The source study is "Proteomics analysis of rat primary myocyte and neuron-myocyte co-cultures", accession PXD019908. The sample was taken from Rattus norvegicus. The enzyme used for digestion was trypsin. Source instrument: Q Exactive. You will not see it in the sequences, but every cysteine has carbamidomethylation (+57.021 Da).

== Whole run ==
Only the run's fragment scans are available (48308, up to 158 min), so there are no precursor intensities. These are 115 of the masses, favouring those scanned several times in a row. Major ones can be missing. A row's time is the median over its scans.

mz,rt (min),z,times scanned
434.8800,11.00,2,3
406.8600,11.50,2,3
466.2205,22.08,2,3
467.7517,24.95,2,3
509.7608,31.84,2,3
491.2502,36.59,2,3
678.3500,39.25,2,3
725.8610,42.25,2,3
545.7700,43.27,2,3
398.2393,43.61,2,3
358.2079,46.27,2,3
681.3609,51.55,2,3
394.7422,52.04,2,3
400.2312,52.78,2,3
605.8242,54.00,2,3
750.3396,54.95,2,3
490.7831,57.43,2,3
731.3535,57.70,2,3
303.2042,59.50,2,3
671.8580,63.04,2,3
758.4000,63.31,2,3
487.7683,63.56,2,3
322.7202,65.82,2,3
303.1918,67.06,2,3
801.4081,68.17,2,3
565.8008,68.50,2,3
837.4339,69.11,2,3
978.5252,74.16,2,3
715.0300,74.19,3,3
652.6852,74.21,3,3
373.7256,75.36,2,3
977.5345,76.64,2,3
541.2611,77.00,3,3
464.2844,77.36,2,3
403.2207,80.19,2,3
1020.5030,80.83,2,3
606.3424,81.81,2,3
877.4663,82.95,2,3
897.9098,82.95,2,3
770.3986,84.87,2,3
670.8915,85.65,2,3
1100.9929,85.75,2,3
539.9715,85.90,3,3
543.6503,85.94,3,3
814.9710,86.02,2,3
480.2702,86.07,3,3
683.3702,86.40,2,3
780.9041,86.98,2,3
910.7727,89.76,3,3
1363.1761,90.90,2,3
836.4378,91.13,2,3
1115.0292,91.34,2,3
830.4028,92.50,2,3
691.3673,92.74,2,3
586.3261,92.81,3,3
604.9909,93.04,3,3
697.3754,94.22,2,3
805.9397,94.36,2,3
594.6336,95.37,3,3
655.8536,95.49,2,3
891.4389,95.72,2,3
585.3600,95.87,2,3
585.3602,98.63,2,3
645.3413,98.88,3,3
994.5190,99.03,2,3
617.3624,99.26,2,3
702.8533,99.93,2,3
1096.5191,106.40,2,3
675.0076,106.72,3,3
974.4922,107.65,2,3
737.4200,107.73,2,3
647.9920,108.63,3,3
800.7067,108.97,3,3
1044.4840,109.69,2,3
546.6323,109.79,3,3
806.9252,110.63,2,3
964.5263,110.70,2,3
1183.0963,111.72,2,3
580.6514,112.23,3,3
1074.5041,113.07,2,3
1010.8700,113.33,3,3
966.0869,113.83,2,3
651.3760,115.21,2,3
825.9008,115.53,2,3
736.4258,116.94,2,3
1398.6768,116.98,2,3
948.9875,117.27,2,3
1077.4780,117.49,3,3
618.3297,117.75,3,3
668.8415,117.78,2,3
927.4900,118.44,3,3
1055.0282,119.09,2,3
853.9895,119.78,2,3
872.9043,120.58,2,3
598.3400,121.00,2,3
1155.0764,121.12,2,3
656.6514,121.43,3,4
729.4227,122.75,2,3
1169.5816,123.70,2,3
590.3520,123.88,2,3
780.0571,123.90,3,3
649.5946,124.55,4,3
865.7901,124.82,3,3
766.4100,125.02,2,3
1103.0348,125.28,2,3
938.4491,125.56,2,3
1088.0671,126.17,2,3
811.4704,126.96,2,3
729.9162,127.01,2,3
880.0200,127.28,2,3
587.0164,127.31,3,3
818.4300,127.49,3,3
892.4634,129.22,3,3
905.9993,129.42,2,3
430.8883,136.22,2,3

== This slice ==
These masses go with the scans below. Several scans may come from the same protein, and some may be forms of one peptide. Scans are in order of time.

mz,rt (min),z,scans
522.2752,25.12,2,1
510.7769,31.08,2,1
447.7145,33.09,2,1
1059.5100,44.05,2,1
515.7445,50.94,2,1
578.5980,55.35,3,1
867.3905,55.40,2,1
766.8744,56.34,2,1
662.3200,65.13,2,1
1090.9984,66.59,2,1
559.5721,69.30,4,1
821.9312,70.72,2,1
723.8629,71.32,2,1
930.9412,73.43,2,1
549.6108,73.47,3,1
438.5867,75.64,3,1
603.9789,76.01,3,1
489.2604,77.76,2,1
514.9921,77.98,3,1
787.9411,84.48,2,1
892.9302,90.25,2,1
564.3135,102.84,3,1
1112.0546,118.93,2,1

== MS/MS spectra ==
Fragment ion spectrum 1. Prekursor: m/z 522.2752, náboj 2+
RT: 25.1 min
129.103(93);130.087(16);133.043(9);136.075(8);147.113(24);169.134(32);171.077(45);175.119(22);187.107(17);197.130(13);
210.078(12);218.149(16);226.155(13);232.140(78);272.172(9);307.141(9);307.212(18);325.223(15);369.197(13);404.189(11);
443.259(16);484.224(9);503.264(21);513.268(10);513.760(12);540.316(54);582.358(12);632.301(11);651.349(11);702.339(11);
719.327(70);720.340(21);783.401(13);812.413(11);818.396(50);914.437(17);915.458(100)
Explained peaks:
  175.12 y1
  232.14 y2
  404.19 y4
  632.30 y6
  719.33 y7
  818.40 y8
  915.46 y9
  226.16 b2
  325.22 b3
  812.41 b8
  307.21 b3-H2O
  513.27 prec-H2O^2
  513.76 prec-NH3^2
  169.13 int. PV-CO
  187.11 int. VS
  197.13 int. PV
Likeliest peptide: KPVSEVGDGR
Conf.: 99%
Source protein: Titin (Ttn, A0A8I5ZUN3)

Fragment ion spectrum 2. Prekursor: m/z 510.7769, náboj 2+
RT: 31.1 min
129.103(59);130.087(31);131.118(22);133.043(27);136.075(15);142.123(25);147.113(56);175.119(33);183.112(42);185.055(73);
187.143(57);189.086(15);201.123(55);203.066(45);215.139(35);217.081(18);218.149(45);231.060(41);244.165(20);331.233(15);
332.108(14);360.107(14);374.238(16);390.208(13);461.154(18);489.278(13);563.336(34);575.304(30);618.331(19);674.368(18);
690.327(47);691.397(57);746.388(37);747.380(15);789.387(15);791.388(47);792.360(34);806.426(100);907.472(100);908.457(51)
Explained peaks:
  147.11 y1
  244.17 y2
  563.34 y4
  691.40 y5
  806.43 y6
  907.47 y7
  215.14 b2
  129.10 y1-H2O
  130.09 y1-NH3
  674.37 y5-NH3
  789.39 y6-NH3
  187.14 a2
  136.08 Y immonium
Likeliest peptide: ITDQYRPK
Conf.: 99%
Source protein: Titin (Ttn, A0A8I5ZUN3)

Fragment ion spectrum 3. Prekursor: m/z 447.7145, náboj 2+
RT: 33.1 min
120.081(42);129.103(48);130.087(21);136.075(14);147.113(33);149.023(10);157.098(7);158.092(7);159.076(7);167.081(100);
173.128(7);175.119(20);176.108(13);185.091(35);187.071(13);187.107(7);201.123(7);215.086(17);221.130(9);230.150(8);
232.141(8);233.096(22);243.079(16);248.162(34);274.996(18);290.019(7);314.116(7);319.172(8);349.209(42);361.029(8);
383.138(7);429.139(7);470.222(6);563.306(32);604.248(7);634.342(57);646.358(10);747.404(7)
Explained peaks:
  147.11 y1
  248.16 y2
  349.21 y3
  563.31 y5
  634.34 y6
  129.10 y1-H2O
  130.09 y1-NH3
  230.15 y2-H2O
  243.08 b2-H2O
  314.12 b3-H2O
  233.10 a2
Likeliest peptide: EMADVTTK
Conf.: 99%
Source protein: Titin (Ttn, A0A8I5ZUN3)

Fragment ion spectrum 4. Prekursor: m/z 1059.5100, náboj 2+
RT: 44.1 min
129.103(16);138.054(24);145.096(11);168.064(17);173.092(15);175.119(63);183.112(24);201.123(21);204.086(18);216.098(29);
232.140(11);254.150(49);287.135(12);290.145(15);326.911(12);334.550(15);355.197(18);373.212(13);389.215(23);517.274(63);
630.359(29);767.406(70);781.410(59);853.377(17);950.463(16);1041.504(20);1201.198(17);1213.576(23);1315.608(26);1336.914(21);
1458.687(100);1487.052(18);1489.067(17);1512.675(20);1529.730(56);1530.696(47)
Explained peaks:
  175.12 y1
  290.15 y2
  389.22 y3
  517.27 y4
  630.36 y5
  767.41 y6
  1213.58 y10
  1458.69 y13
  1529.73 y14
  201.12 b2
  373.21 b4
  1512.68 y14-NH3
  183.11 b2-H2O
  254.15 b3-H2O
  355.20 b4-H2O
  145.10 int. TA-CO
  173.09 int. TA
  216.10 int. TN
  287.14 int. ATN
Likeliest peptide: VTATNTAGSTSCQAHLQVDR with an M+1 precursor
Conf.: 98%
Source protein: Titin (Ttn, A0A8I5ZUN3)

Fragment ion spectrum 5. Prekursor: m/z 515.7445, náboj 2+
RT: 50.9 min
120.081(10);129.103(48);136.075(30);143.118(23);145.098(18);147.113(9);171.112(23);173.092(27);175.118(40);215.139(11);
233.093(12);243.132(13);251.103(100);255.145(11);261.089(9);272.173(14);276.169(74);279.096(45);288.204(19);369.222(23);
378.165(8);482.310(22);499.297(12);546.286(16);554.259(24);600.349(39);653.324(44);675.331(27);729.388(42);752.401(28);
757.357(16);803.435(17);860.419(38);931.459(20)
Explained peaks:
  175.12 y1
  276.17 y2
  554.26 y4
  653.32 y5
  752.40 y6
  279.10 b2
  378.17 b3
  261.09 b2-H2O
  251.10 a2
  136.08 Y immonium
Likeliest peptide: DYVVYDTR
Conf.: 99%
Source protein: Titin (Ttn, A0A8I5ZUN3)

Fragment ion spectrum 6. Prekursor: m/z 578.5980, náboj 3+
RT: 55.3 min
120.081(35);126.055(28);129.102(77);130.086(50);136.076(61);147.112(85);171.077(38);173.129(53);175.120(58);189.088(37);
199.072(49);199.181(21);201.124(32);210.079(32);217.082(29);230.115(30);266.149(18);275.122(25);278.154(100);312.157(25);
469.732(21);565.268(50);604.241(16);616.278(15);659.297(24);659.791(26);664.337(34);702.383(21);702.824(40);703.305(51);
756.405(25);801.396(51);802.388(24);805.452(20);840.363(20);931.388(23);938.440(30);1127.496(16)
Explained peaks:
  147.11 y1
  278.15 y2
  565.27 y5
  664.34 y6
  801.40 y7
  938.44 y8
  469.73 y8^2
  659.30 y11^2
  702.82 y12^2
  217.08 b2
  129.10 y1-H2O
  130.09 y1-NH3
  199.07 b2-H2O
  312.16 b3-H2O
  189.09 a2
  173.13 int. SL-CO
  201.12 int. SL
  136.08 Y immonium
Likeliest peptide: ESLSSYEHHVSAEMK
Conf.: 99%
Source protein: Titin (Ttn, A0A8I5ZUN3)

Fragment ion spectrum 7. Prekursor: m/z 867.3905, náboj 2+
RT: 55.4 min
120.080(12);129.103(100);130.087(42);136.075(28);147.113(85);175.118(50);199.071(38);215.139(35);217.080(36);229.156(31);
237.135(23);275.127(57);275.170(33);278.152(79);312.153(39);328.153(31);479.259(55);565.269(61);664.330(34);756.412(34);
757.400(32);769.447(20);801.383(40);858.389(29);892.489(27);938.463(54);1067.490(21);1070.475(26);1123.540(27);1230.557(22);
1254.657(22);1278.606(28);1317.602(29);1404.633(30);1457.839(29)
Same neutral mass as scan 6, at another charge and at about the same time. Recurring here: scan 6's b2, y1, y2, y5, y6 and y7.
Explained peaks:
  147.11 y1
  278.15 y2
  565.27 y5
  664.33 y6
  801.38 y7
  938.46 y8
  1067.49 y9
  1230.56 y10
  1317.60 y11
  1404.63 y12
  217.08 b2
  1070.48 b9
  129.10 y1-H2O
  130.09 y1-NH3
  199.07 b2-H2O
  312.15 b3-H2O
  858.39 prec-H2O^2
  237.14 int. HV
  275.13 int. HH
  136.08 Y immonium
Likeliest peptide: ESLSSYEHHVSAEMK
Conf.: 99%
Source protein: Titin (Ttn, A0A8I5ZUN3)

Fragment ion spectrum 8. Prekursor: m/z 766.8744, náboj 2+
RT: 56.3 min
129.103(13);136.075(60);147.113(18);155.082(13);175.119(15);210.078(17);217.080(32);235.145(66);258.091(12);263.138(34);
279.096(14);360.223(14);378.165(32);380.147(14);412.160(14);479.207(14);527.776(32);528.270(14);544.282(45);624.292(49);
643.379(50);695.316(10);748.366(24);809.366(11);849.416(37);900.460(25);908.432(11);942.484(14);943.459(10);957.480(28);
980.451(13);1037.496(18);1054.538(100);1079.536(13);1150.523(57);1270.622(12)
Explained peaks:
  147.11 y1
  360.22 y3
  643.38 y6
  900.46 y8
  957.48 y9
  1054.54 y10
  527.78 y10^2
  1270.62 y12
  263.14 b2
  378.17 b3
  479.21 b4
  129.10 y1-H2O
  1037.50 y10-NH3
  235.15 a2
  155.08 int. PG
  217.08 int. DT
  258.09 int. PC
  279.10 int. YD
  380.15 int. YDT
  136.08 Y immonium
Likeliest peptide: VYDTPGPCPSVNVK
Conf.: 99%
Source protein: Titin (Ttn, A0A8I5ZUN3)

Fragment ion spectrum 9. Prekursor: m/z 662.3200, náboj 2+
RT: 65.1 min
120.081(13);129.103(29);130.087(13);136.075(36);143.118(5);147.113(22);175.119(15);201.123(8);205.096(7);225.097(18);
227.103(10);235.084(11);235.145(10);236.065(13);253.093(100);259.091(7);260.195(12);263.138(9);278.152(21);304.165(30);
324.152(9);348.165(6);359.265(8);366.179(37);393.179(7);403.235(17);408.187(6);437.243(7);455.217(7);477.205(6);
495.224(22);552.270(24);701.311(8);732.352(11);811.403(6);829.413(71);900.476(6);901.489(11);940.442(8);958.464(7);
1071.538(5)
Explained peaks:
  147.11 y1
  278.15 y2
  393.18 y3
  732.35 y6
  829.41 y7
  958.46 y8
  1071.54 y9
  253.09 b2
  366.18 b3
  495.22 b4
  129.10 y1-H2O
  130.09 y1-NH3
  811.40 y7-H2O
  940.44 y8-H2O
  235.08 b2-H2O
  348.17 b3-H2O
  477.21 b4-H2O
  225.10 a2
  227.10 int. EP
  455.22 int. PEID
  552.27 int. PPEID
Likeliest peptide: DHLEPPEIDMK
Conf.: 90%
Source protein: Titin (Ttn, A0A8I5ZUN3)

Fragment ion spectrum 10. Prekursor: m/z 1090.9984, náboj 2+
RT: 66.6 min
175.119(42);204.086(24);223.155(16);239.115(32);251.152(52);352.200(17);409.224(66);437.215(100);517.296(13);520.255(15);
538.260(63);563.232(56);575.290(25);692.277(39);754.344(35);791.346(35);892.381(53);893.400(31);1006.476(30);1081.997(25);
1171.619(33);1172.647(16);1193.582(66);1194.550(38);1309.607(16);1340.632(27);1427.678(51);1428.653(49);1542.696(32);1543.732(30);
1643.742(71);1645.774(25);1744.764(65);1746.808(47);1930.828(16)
Explained peaks:
  175.12 y1
  563.23 y4
  692.28 y5
  791.35 y6
  892.38 y7
  1193.58 y10
  1340.63 y11
  1427.68 y12
  1542.70 y13
  1643.74 y14
  1744.76 y15
  437.22 b4
  538.26 b5
  754.34 b7
  520.26 b5-H2O
  1082.00 prec-H2O^2
  223.16 int. IH-CO
  239.12 int. HT
  251.15 int. IH
  352.20 int. IHT
Likeliest peptide: ADIHTTDSFSTLTVENCNR
Conf.: 99%
Source protein: Titin (Ttn, A0A8I5ZUN3)

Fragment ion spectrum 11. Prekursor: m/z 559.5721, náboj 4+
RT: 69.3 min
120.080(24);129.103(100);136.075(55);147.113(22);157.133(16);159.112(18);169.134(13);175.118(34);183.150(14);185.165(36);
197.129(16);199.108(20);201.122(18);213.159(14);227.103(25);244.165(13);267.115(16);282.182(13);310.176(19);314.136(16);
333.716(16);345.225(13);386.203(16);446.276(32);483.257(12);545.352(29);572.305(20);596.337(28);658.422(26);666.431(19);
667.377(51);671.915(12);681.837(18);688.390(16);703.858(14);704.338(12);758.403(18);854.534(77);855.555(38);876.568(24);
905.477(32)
Explained peaks:
  175.12 y1
  345.23 y3
  446.28 y4
  658.42 y6
  854.53 y8
  671.92 y13^2
  386.20 b3
  483.26 b4
  596.34 b5
  667.38 b6
  120.08 b2-H2O^2
  282.18 int. PIA
  314.14 int. PES
Likeliest peptide: KQEPIAPESVSSKPVIVTGLR
Conf.: 99%
Source protein: Titin (Ttn, A0A8I5ZUN3)

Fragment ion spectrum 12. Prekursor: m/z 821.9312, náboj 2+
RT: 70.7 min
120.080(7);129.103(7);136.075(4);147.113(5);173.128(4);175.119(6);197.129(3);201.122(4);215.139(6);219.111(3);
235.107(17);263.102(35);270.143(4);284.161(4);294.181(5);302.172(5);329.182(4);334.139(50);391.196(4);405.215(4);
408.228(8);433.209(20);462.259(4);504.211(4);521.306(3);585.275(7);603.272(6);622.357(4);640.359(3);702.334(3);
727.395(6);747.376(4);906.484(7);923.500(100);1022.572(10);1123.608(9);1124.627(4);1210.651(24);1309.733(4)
Explained peaks:
  175.12 y1
  640.36 y6
  727.40 y7
  923.50 y9
  462.26 y9^2
  1022.57 y10
  1123.61 y11
  1210.65 y12
  1309.73 y13
  263.10 b2
  334.14 b3
  433.21 b4
  408.23 y3-NH3
  405.22 y8-NH3^2
  906.48 y9-NH3
  603.27 b6-H2O
  702.33 b7-H2O
  235.11 a2
  173.13 int. TV-CO
  197.13 int. VP
  201.12 int. TV
  219.11 int. FA
  284.16 int. PVS
  120.08 F immonium
Likeliest peptide: DFAVSTVPVSGASHLR
Conf.: 99%
Source protein: Putative hydrolase DDAH2 (Ddah2, Q6MG60)

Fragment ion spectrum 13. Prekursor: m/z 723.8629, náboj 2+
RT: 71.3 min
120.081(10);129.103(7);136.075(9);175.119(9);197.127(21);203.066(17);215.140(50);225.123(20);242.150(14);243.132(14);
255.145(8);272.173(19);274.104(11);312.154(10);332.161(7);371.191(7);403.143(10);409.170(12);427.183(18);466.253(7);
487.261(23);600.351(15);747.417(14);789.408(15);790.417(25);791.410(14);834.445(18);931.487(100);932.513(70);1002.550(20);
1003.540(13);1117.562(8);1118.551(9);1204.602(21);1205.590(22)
Explained peaks:
  175.12 y1
  272.17 y2
  487.26 y4
  600.35 y5
  747.42 y6
  834.45 y7
  931.49 y8
  466.25 y8^2
  1002.55 y9
  1117.56 y10
  1204.60 y11
  243.13 b2
  255.15 y2-NH3
  225.12 b2-H2O
  312.15 b3-H2O
  427.18 b4-H2O
  215.14 a2
  203.07 int. SD
  274.10 int. SDA
  332.16 int. PSF
  120.08 F immonium
Likeliest peptide: ELSDAPSFISQPR
Conf.: 99%
Source protein: Titin (Ttn, A0A8I5ZUN3)

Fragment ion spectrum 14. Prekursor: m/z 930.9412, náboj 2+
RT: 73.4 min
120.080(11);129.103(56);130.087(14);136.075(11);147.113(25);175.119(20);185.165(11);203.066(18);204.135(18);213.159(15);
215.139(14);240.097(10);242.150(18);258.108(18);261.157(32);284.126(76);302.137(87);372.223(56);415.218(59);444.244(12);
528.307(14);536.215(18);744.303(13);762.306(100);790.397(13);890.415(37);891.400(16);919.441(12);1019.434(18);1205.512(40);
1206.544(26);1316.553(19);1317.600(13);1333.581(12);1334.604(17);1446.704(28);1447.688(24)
Explained peaks:
  147.11 y1
  204.14 y2
  261.16 y3
  536.22 y5
  762.31 y7
  890.42 y8
  1019.43 y9
  1205.51 y10
  1333.58 y11
  203.07 b2
  302.14 b3
  415.22 b4
  528.31 b5
  129.10 y1-H2O
  130.09 y1-NH3
  744.30 y7-H2O
  1316.55 y11-NH3
  284.13 b3-H2O
  185.17 int. VI-CO
  213.16 int. VI
  242.15 int. LQ
Likeliest peptide: DSVILQWEKPECDGGK
Conf.: 99%
Source protein: Titin (Ttn, A0A8I5ZUN3)

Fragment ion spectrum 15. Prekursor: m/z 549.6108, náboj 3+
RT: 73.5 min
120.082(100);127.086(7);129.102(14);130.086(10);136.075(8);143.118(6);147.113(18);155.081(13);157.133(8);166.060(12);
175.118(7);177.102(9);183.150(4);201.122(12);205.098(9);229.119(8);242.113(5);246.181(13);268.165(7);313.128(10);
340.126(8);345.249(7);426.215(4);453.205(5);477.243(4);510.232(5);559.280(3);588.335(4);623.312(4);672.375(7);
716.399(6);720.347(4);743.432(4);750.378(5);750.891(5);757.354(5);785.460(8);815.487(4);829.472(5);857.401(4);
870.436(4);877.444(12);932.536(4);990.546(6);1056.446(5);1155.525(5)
Explained peaks:
  147.11 y1
  246.18 y2
  345.25 y3
  877.44 y8
  750.38 y14^2
  205.10 b2
  129.10 y1-H2O
  130.09 y1-NH3
  177.10 a2
  201.12 int. IS
  229.12 int. ID
  340.13 int. SDH
  120.08 F immonium
Likeliest peptide: FGISDHIDSACVVVK
Conf.: 99%
Source protein: Titin (Ttn, A0A8I5ZUN3)

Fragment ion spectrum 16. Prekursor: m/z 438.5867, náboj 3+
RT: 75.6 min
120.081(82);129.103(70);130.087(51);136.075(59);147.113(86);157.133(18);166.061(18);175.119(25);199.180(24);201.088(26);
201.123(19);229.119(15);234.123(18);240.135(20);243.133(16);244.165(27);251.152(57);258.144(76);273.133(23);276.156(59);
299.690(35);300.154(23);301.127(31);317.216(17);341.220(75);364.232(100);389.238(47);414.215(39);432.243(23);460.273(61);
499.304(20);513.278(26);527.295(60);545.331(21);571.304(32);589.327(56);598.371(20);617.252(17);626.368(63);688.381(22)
Explained peaks:
  147.11 y1
  276.16 y2
  389.24 y3
  460.27 y4
  589.33 y5
  688.38 y6
  364.23 b3
  527.30 b4
  626.37 b5
  129.10 y1-H2O
  130.09 y1-NH3
  258.14 y2-H2O
  571.30 y5-H2O
  199.18 a2
  499.30 a4
  598.37 a5
  201.09 int. EA
  201.12 int. VE-CO
  229.12 int. VE
  243.13 int. LE
  273.13 int. HY-CO
  300.15 int. VEA
  301.13 int. HY
  513.28 int. LHYV
  136.08 Y immonium
Likeliest peptide: ILHYVVEALEK
Conf.: 98%
Source protein: Titin (Ttn, A0A8I5ZUN3)

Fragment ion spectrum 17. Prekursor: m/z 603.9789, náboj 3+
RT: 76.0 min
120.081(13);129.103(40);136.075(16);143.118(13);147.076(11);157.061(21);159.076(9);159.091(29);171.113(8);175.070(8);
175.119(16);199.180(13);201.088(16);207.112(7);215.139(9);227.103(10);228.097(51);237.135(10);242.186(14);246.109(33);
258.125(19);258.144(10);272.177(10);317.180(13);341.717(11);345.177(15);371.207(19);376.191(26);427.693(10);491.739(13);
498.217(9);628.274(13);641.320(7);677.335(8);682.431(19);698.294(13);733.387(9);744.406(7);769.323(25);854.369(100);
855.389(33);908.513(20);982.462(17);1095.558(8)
Explained peaks:
  175.12 y1
  376.19 y4
  628.27 y6
  854.37 y8
  427.69 y8^2
  982.46 y9
  491.74 y9^2
  1095.56 y10
  641.32 y11^2
  733.39 y13^2
  175.07 b2
  246.11 b3
  345.18 b4
  157.06 b2-H2O
  228.10 b3-H2O
  147.08 a2
  317.18 a4
  143.12 int. AV-CO
  159.08 int. SA
  171.11 int. AV
  227.10 int. PE
  242.19 int. LK
  258.13 int. AW
  258.14 int. SAV
  371.21 int. LAW
  159.09 W immonium
Likeliest peptide: SSAVLAWLKPEHDGGSR
Conf.: 99%
Source protein: Titin (Ttn, A0A8I5ZUN3)

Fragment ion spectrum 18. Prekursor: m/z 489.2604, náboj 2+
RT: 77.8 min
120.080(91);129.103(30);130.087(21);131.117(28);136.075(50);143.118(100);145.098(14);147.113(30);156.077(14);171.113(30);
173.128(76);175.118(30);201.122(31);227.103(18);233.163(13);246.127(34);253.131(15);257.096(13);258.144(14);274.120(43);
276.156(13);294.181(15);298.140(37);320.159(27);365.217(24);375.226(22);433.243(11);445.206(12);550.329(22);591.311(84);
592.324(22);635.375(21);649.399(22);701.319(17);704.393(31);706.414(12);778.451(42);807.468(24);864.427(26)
Explained peaks:
  147.11 y1
  294.18 y2
  365.22 y3
  591.31 y5
  704.39 y6
  864.43 y7
  274.12 b2
  129.10 y1-H2O
  130.09 y1-NH3
  246.13 a2
  298.14 int. PEA
  445.21 int. PEAF
  120.08 F immonium
Likeliest peptide: ICLPEAFK
Conf.: 99%
Source protein: Pre-rRNA-processing protein TSR1 homolog (Tsr1, D3ZEM8)

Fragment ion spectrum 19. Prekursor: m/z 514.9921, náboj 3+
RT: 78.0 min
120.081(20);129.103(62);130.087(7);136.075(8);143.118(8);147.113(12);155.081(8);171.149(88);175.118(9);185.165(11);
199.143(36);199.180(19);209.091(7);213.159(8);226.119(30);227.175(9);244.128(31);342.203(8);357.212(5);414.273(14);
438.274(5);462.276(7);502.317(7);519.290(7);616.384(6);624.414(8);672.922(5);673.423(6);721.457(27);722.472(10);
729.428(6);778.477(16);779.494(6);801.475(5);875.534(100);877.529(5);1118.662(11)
Explained peaks:
  147.11 y1
  414.27 y4
  624.41 y6
  721.46 y7
  778.48 y8
  875.53 y9
  438.27 y9^2
  502.32 y10^2
  1118.66 y11
  616.38 y12^2
  672.92 y13^2
  199.14 b2
  129.10 y1-H2O
  130.09 y1-NH3
  171.15 a2
  155.08 int. PG
  185.17 int. VI-CO
  199.18 int. IL-CO
  213.16 int. VI
  227.18 int. IL
  244.13 int. DK
  342.20 int. ILD
  357.21 int. LDK
  462.28 int. PGPPI
  673.42 y13^2 iso1
Likeliest peptide: VVILDKPGPPIGPIK
Conf.: 99%
Source protein: Titin (Ttn, A0A8I5ZUN3)

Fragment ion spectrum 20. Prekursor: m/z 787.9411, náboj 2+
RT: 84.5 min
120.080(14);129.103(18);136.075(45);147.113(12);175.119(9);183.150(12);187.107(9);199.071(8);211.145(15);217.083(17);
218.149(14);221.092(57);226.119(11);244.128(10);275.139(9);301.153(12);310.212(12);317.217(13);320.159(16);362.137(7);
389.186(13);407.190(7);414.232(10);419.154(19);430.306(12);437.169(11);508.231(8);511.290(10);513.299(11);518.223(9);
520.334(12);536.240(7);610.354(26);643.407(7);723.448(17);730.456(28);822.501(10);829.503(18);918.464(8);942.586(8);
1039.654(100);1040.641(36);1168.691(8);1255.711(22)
Explained peaks:
  147.11 y1
  218.15 y2
  317.22 y3
  430.31 y4
  643.41 y6
  730.46 y7
  829.50 y8
  942.59 y9
  1039.65 y10
  520.33 y10^2
  1168.69 y11
  1255.71 y12
  221.09 b2
  320.16 b3
  407.19 b4
  536.24 b5
  129.10 y1-H2O
  389.19 b4-H2O
  518.22 b5-H2O
  183.15 int. PL-CO
  187.11 int. VS
  199.07 int. SE-H2O
  211.15 int. PL
  217.08 int. SE
  226.12 int. GVS-H2O
  244.13 int. GVS
  310.21 int. PLV
  414.23 int. LVSN
  511.29 int. PLVSN
  610.35 int. PLVSNV
  136.08 Y immonium
Likeliest peptide: YGVSEPLVSNVIVAK
Conf.: 99%
Source protein: Titin (Ttn, A0A8I5ZUN3)

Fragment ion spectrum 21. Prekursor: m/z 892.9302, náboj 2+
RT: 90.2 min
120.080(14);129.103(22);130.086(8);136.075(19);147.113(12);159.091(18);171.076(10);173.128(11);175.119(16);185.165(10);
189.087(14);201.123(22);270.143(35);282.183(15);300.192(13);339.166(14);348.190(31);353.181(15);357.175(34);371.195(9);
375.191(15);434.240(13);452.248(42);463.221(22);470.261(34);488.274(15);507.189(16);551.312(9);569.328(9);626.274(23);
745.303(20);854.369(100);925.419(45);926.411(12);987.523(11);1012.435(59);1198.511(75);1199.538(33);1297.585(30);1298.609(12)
Explained peaks:
  147.11 y1
  348.19 y4
  463.22 y5
  626.27 y6
  854.37 y8
  925.42 y9
  1012.44 y10
  1198.51 y11
  1297.59 y12
  189.09 b2
  375.19 b4
  488.27 b5
  129.10 y1-H2O
  130.09 y1-NH3
  171.08 b2-H2O
  270.14 b3-H2O
  357.18 b4-H2O
  470.26 b5-H2O
  569.33 b6-H2O
  173.13 int. TV-CO
  201.12 int. TV
  282.18 int. VSL-H2O
  300.19 int. VSL
  507.19 int. PMYD
  136.08 Y immonium
  159.09 W immonium
Likeliest peptide: STVSLVWSAPMYDGGSK
Conf.: 99%
Source protein: Titin (Ttn, A0A8I5ZUN3)

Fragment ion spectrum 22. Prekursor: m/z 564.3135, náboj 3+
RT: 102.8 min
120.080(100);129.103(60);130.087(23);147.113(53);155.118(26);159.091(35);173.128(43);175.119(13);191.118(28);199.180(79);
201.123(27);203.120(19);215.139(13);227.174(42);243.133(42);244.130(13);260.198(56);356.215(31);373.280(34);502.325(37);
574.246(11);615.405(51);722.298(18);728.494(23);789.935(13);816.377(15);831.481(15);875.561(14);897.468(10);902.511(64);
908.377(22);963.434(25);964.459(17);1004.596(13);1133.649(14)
Explained peaks:
  147.11 y1
  260.20 y2
  373.28 y3
  502.33 y4
  615.41 y5
  728.49 y6
  875.56 y7
  1004.60 y8
  1133.65 y9
  201.12 b2
  816.38 b7
  963.43 b8
  129.10 y1-H2O
  130.09 y1-NH3
  173.13 a2
  199.18 int. IL-CO
  215.14 int. LE-CO
  227.17 int. IL
  243.13 int. LE
  244.13 int. DK
  120.08 F immonium
Likeliest peptide: LSNDKEEFILEILK
Conf.: 99%
Source protein: Titin (Ttn, A0A8I5ZUN3)

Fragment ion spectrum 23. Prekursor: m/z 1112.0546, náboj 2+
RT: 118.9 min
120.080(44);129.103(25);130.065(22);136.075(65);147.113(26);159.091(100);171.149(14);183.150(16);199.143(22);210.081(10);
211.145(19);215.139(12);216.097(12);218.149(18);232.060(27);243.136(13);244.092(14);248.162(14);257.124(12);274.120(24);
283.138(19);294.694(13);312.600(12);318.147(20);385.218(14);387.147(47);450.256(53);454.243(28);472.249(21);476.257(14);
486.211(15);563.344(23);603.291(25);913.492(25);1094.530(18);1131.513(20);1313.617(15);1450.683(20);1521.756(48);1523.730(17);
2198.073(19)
Explained peaks:
  147.11 y1
  248.16 y2
  450.26 y4
  563.34 y5
  1094.53 y9
  1450.68 y12
  1521.76 y13
  199.14 b2
  385.22 b3
  472.25 b4
  603.29 b5
  129.10 y1-H2O
  454.24 b4-H2O
  171.15 a2
  215.14 int. IT
  216.10 int. EN-CO
  244.09 int. EN
  274.12 int. CI
  318.15 int. SMV
  159.09 W immonium
Likeliest peptide: VVWSMVAENLEECIITTTK
Conf.: 99%
Source protein: Titin (Ttn, A0A8I5ZUN3)

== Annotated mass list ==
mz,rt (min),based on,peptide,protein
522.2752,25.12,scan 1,KPVSEVGDGR,Ttn
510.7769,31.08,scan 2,ITDQYRPK,Ttn
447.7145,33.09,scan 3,EMADVTTK,Ttn
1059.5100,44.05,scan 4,VTATNTAGSTSCQAHLQVDR with an M+1 precursor,Ttn
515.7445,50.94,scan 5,DYVVYDTR,Ttn
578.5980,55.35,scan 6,ESLSSYEHHVSAEMK,Ttn
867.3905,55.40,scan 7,ESLSSYEHHVSAEMK,Ttn
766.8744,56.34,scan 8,VYDTPGPCPSVNVK,Ttn
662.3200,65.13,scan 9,DHLEPPEIDMK,Ttn
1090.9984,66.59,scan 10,ADIHTTDSFSTLTVENCNR,Ttn
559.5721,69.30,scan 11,KQEPIAPESVSSKPVIVTGLR,Ttn
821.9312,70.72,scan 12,DFAVSTVPVSGASHLR,Ddah2
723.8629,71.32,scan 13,ELSDAPSFISQPR,Ttn
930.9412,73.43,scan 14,DSVILQWEKPECDGGK,Ttn
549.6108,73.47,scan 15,FGISDHIDSACVVVK,Ttn
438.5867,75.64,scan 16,ILHYVVEALEK,Ttn
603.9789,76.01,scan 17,SSAVLAWLKPEHDGGSR,Ttn
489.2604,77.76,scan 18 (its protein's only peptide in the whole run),ICLPEAFK,Tsr1 (rests on one peptide)
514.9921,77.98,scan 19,VVILDKPGPPIGPIK,Ttn
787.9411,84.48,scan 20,YGVSEPLVSNVIVAK,Ttn
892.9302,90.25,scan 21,STVSLVWSAPMYDGGSK,Ttn
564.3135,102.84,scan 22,LSNDKEEFILEILK,Ttn
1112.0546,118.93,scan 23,VVWSMVAENLEECIITTTK,Ttn

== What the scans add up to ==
- Scans 1, 2, 3, 4, 5, 6, 7, 8, 9, 10, 11, 13, 14, 15, 16, 17, 19, 20, 21, 22 and 23: 20 peptides of Titin (Ttn, A0A8I5ZUN3). These scans cover residues 26731-26741, 26794-26804, 26975-26989, 27336-27354, 28062-28076, 28727-28745, 28885-28901, 29278-29294, 29303-29312, 29617-29624, 29859-29872, 30151-30165, 30770-30785, 30863-30870, 32192-32211, 32367-32374, 32848-32862, 33216-33236, 33277-33290 and 33506-33518 of its 33800 residues.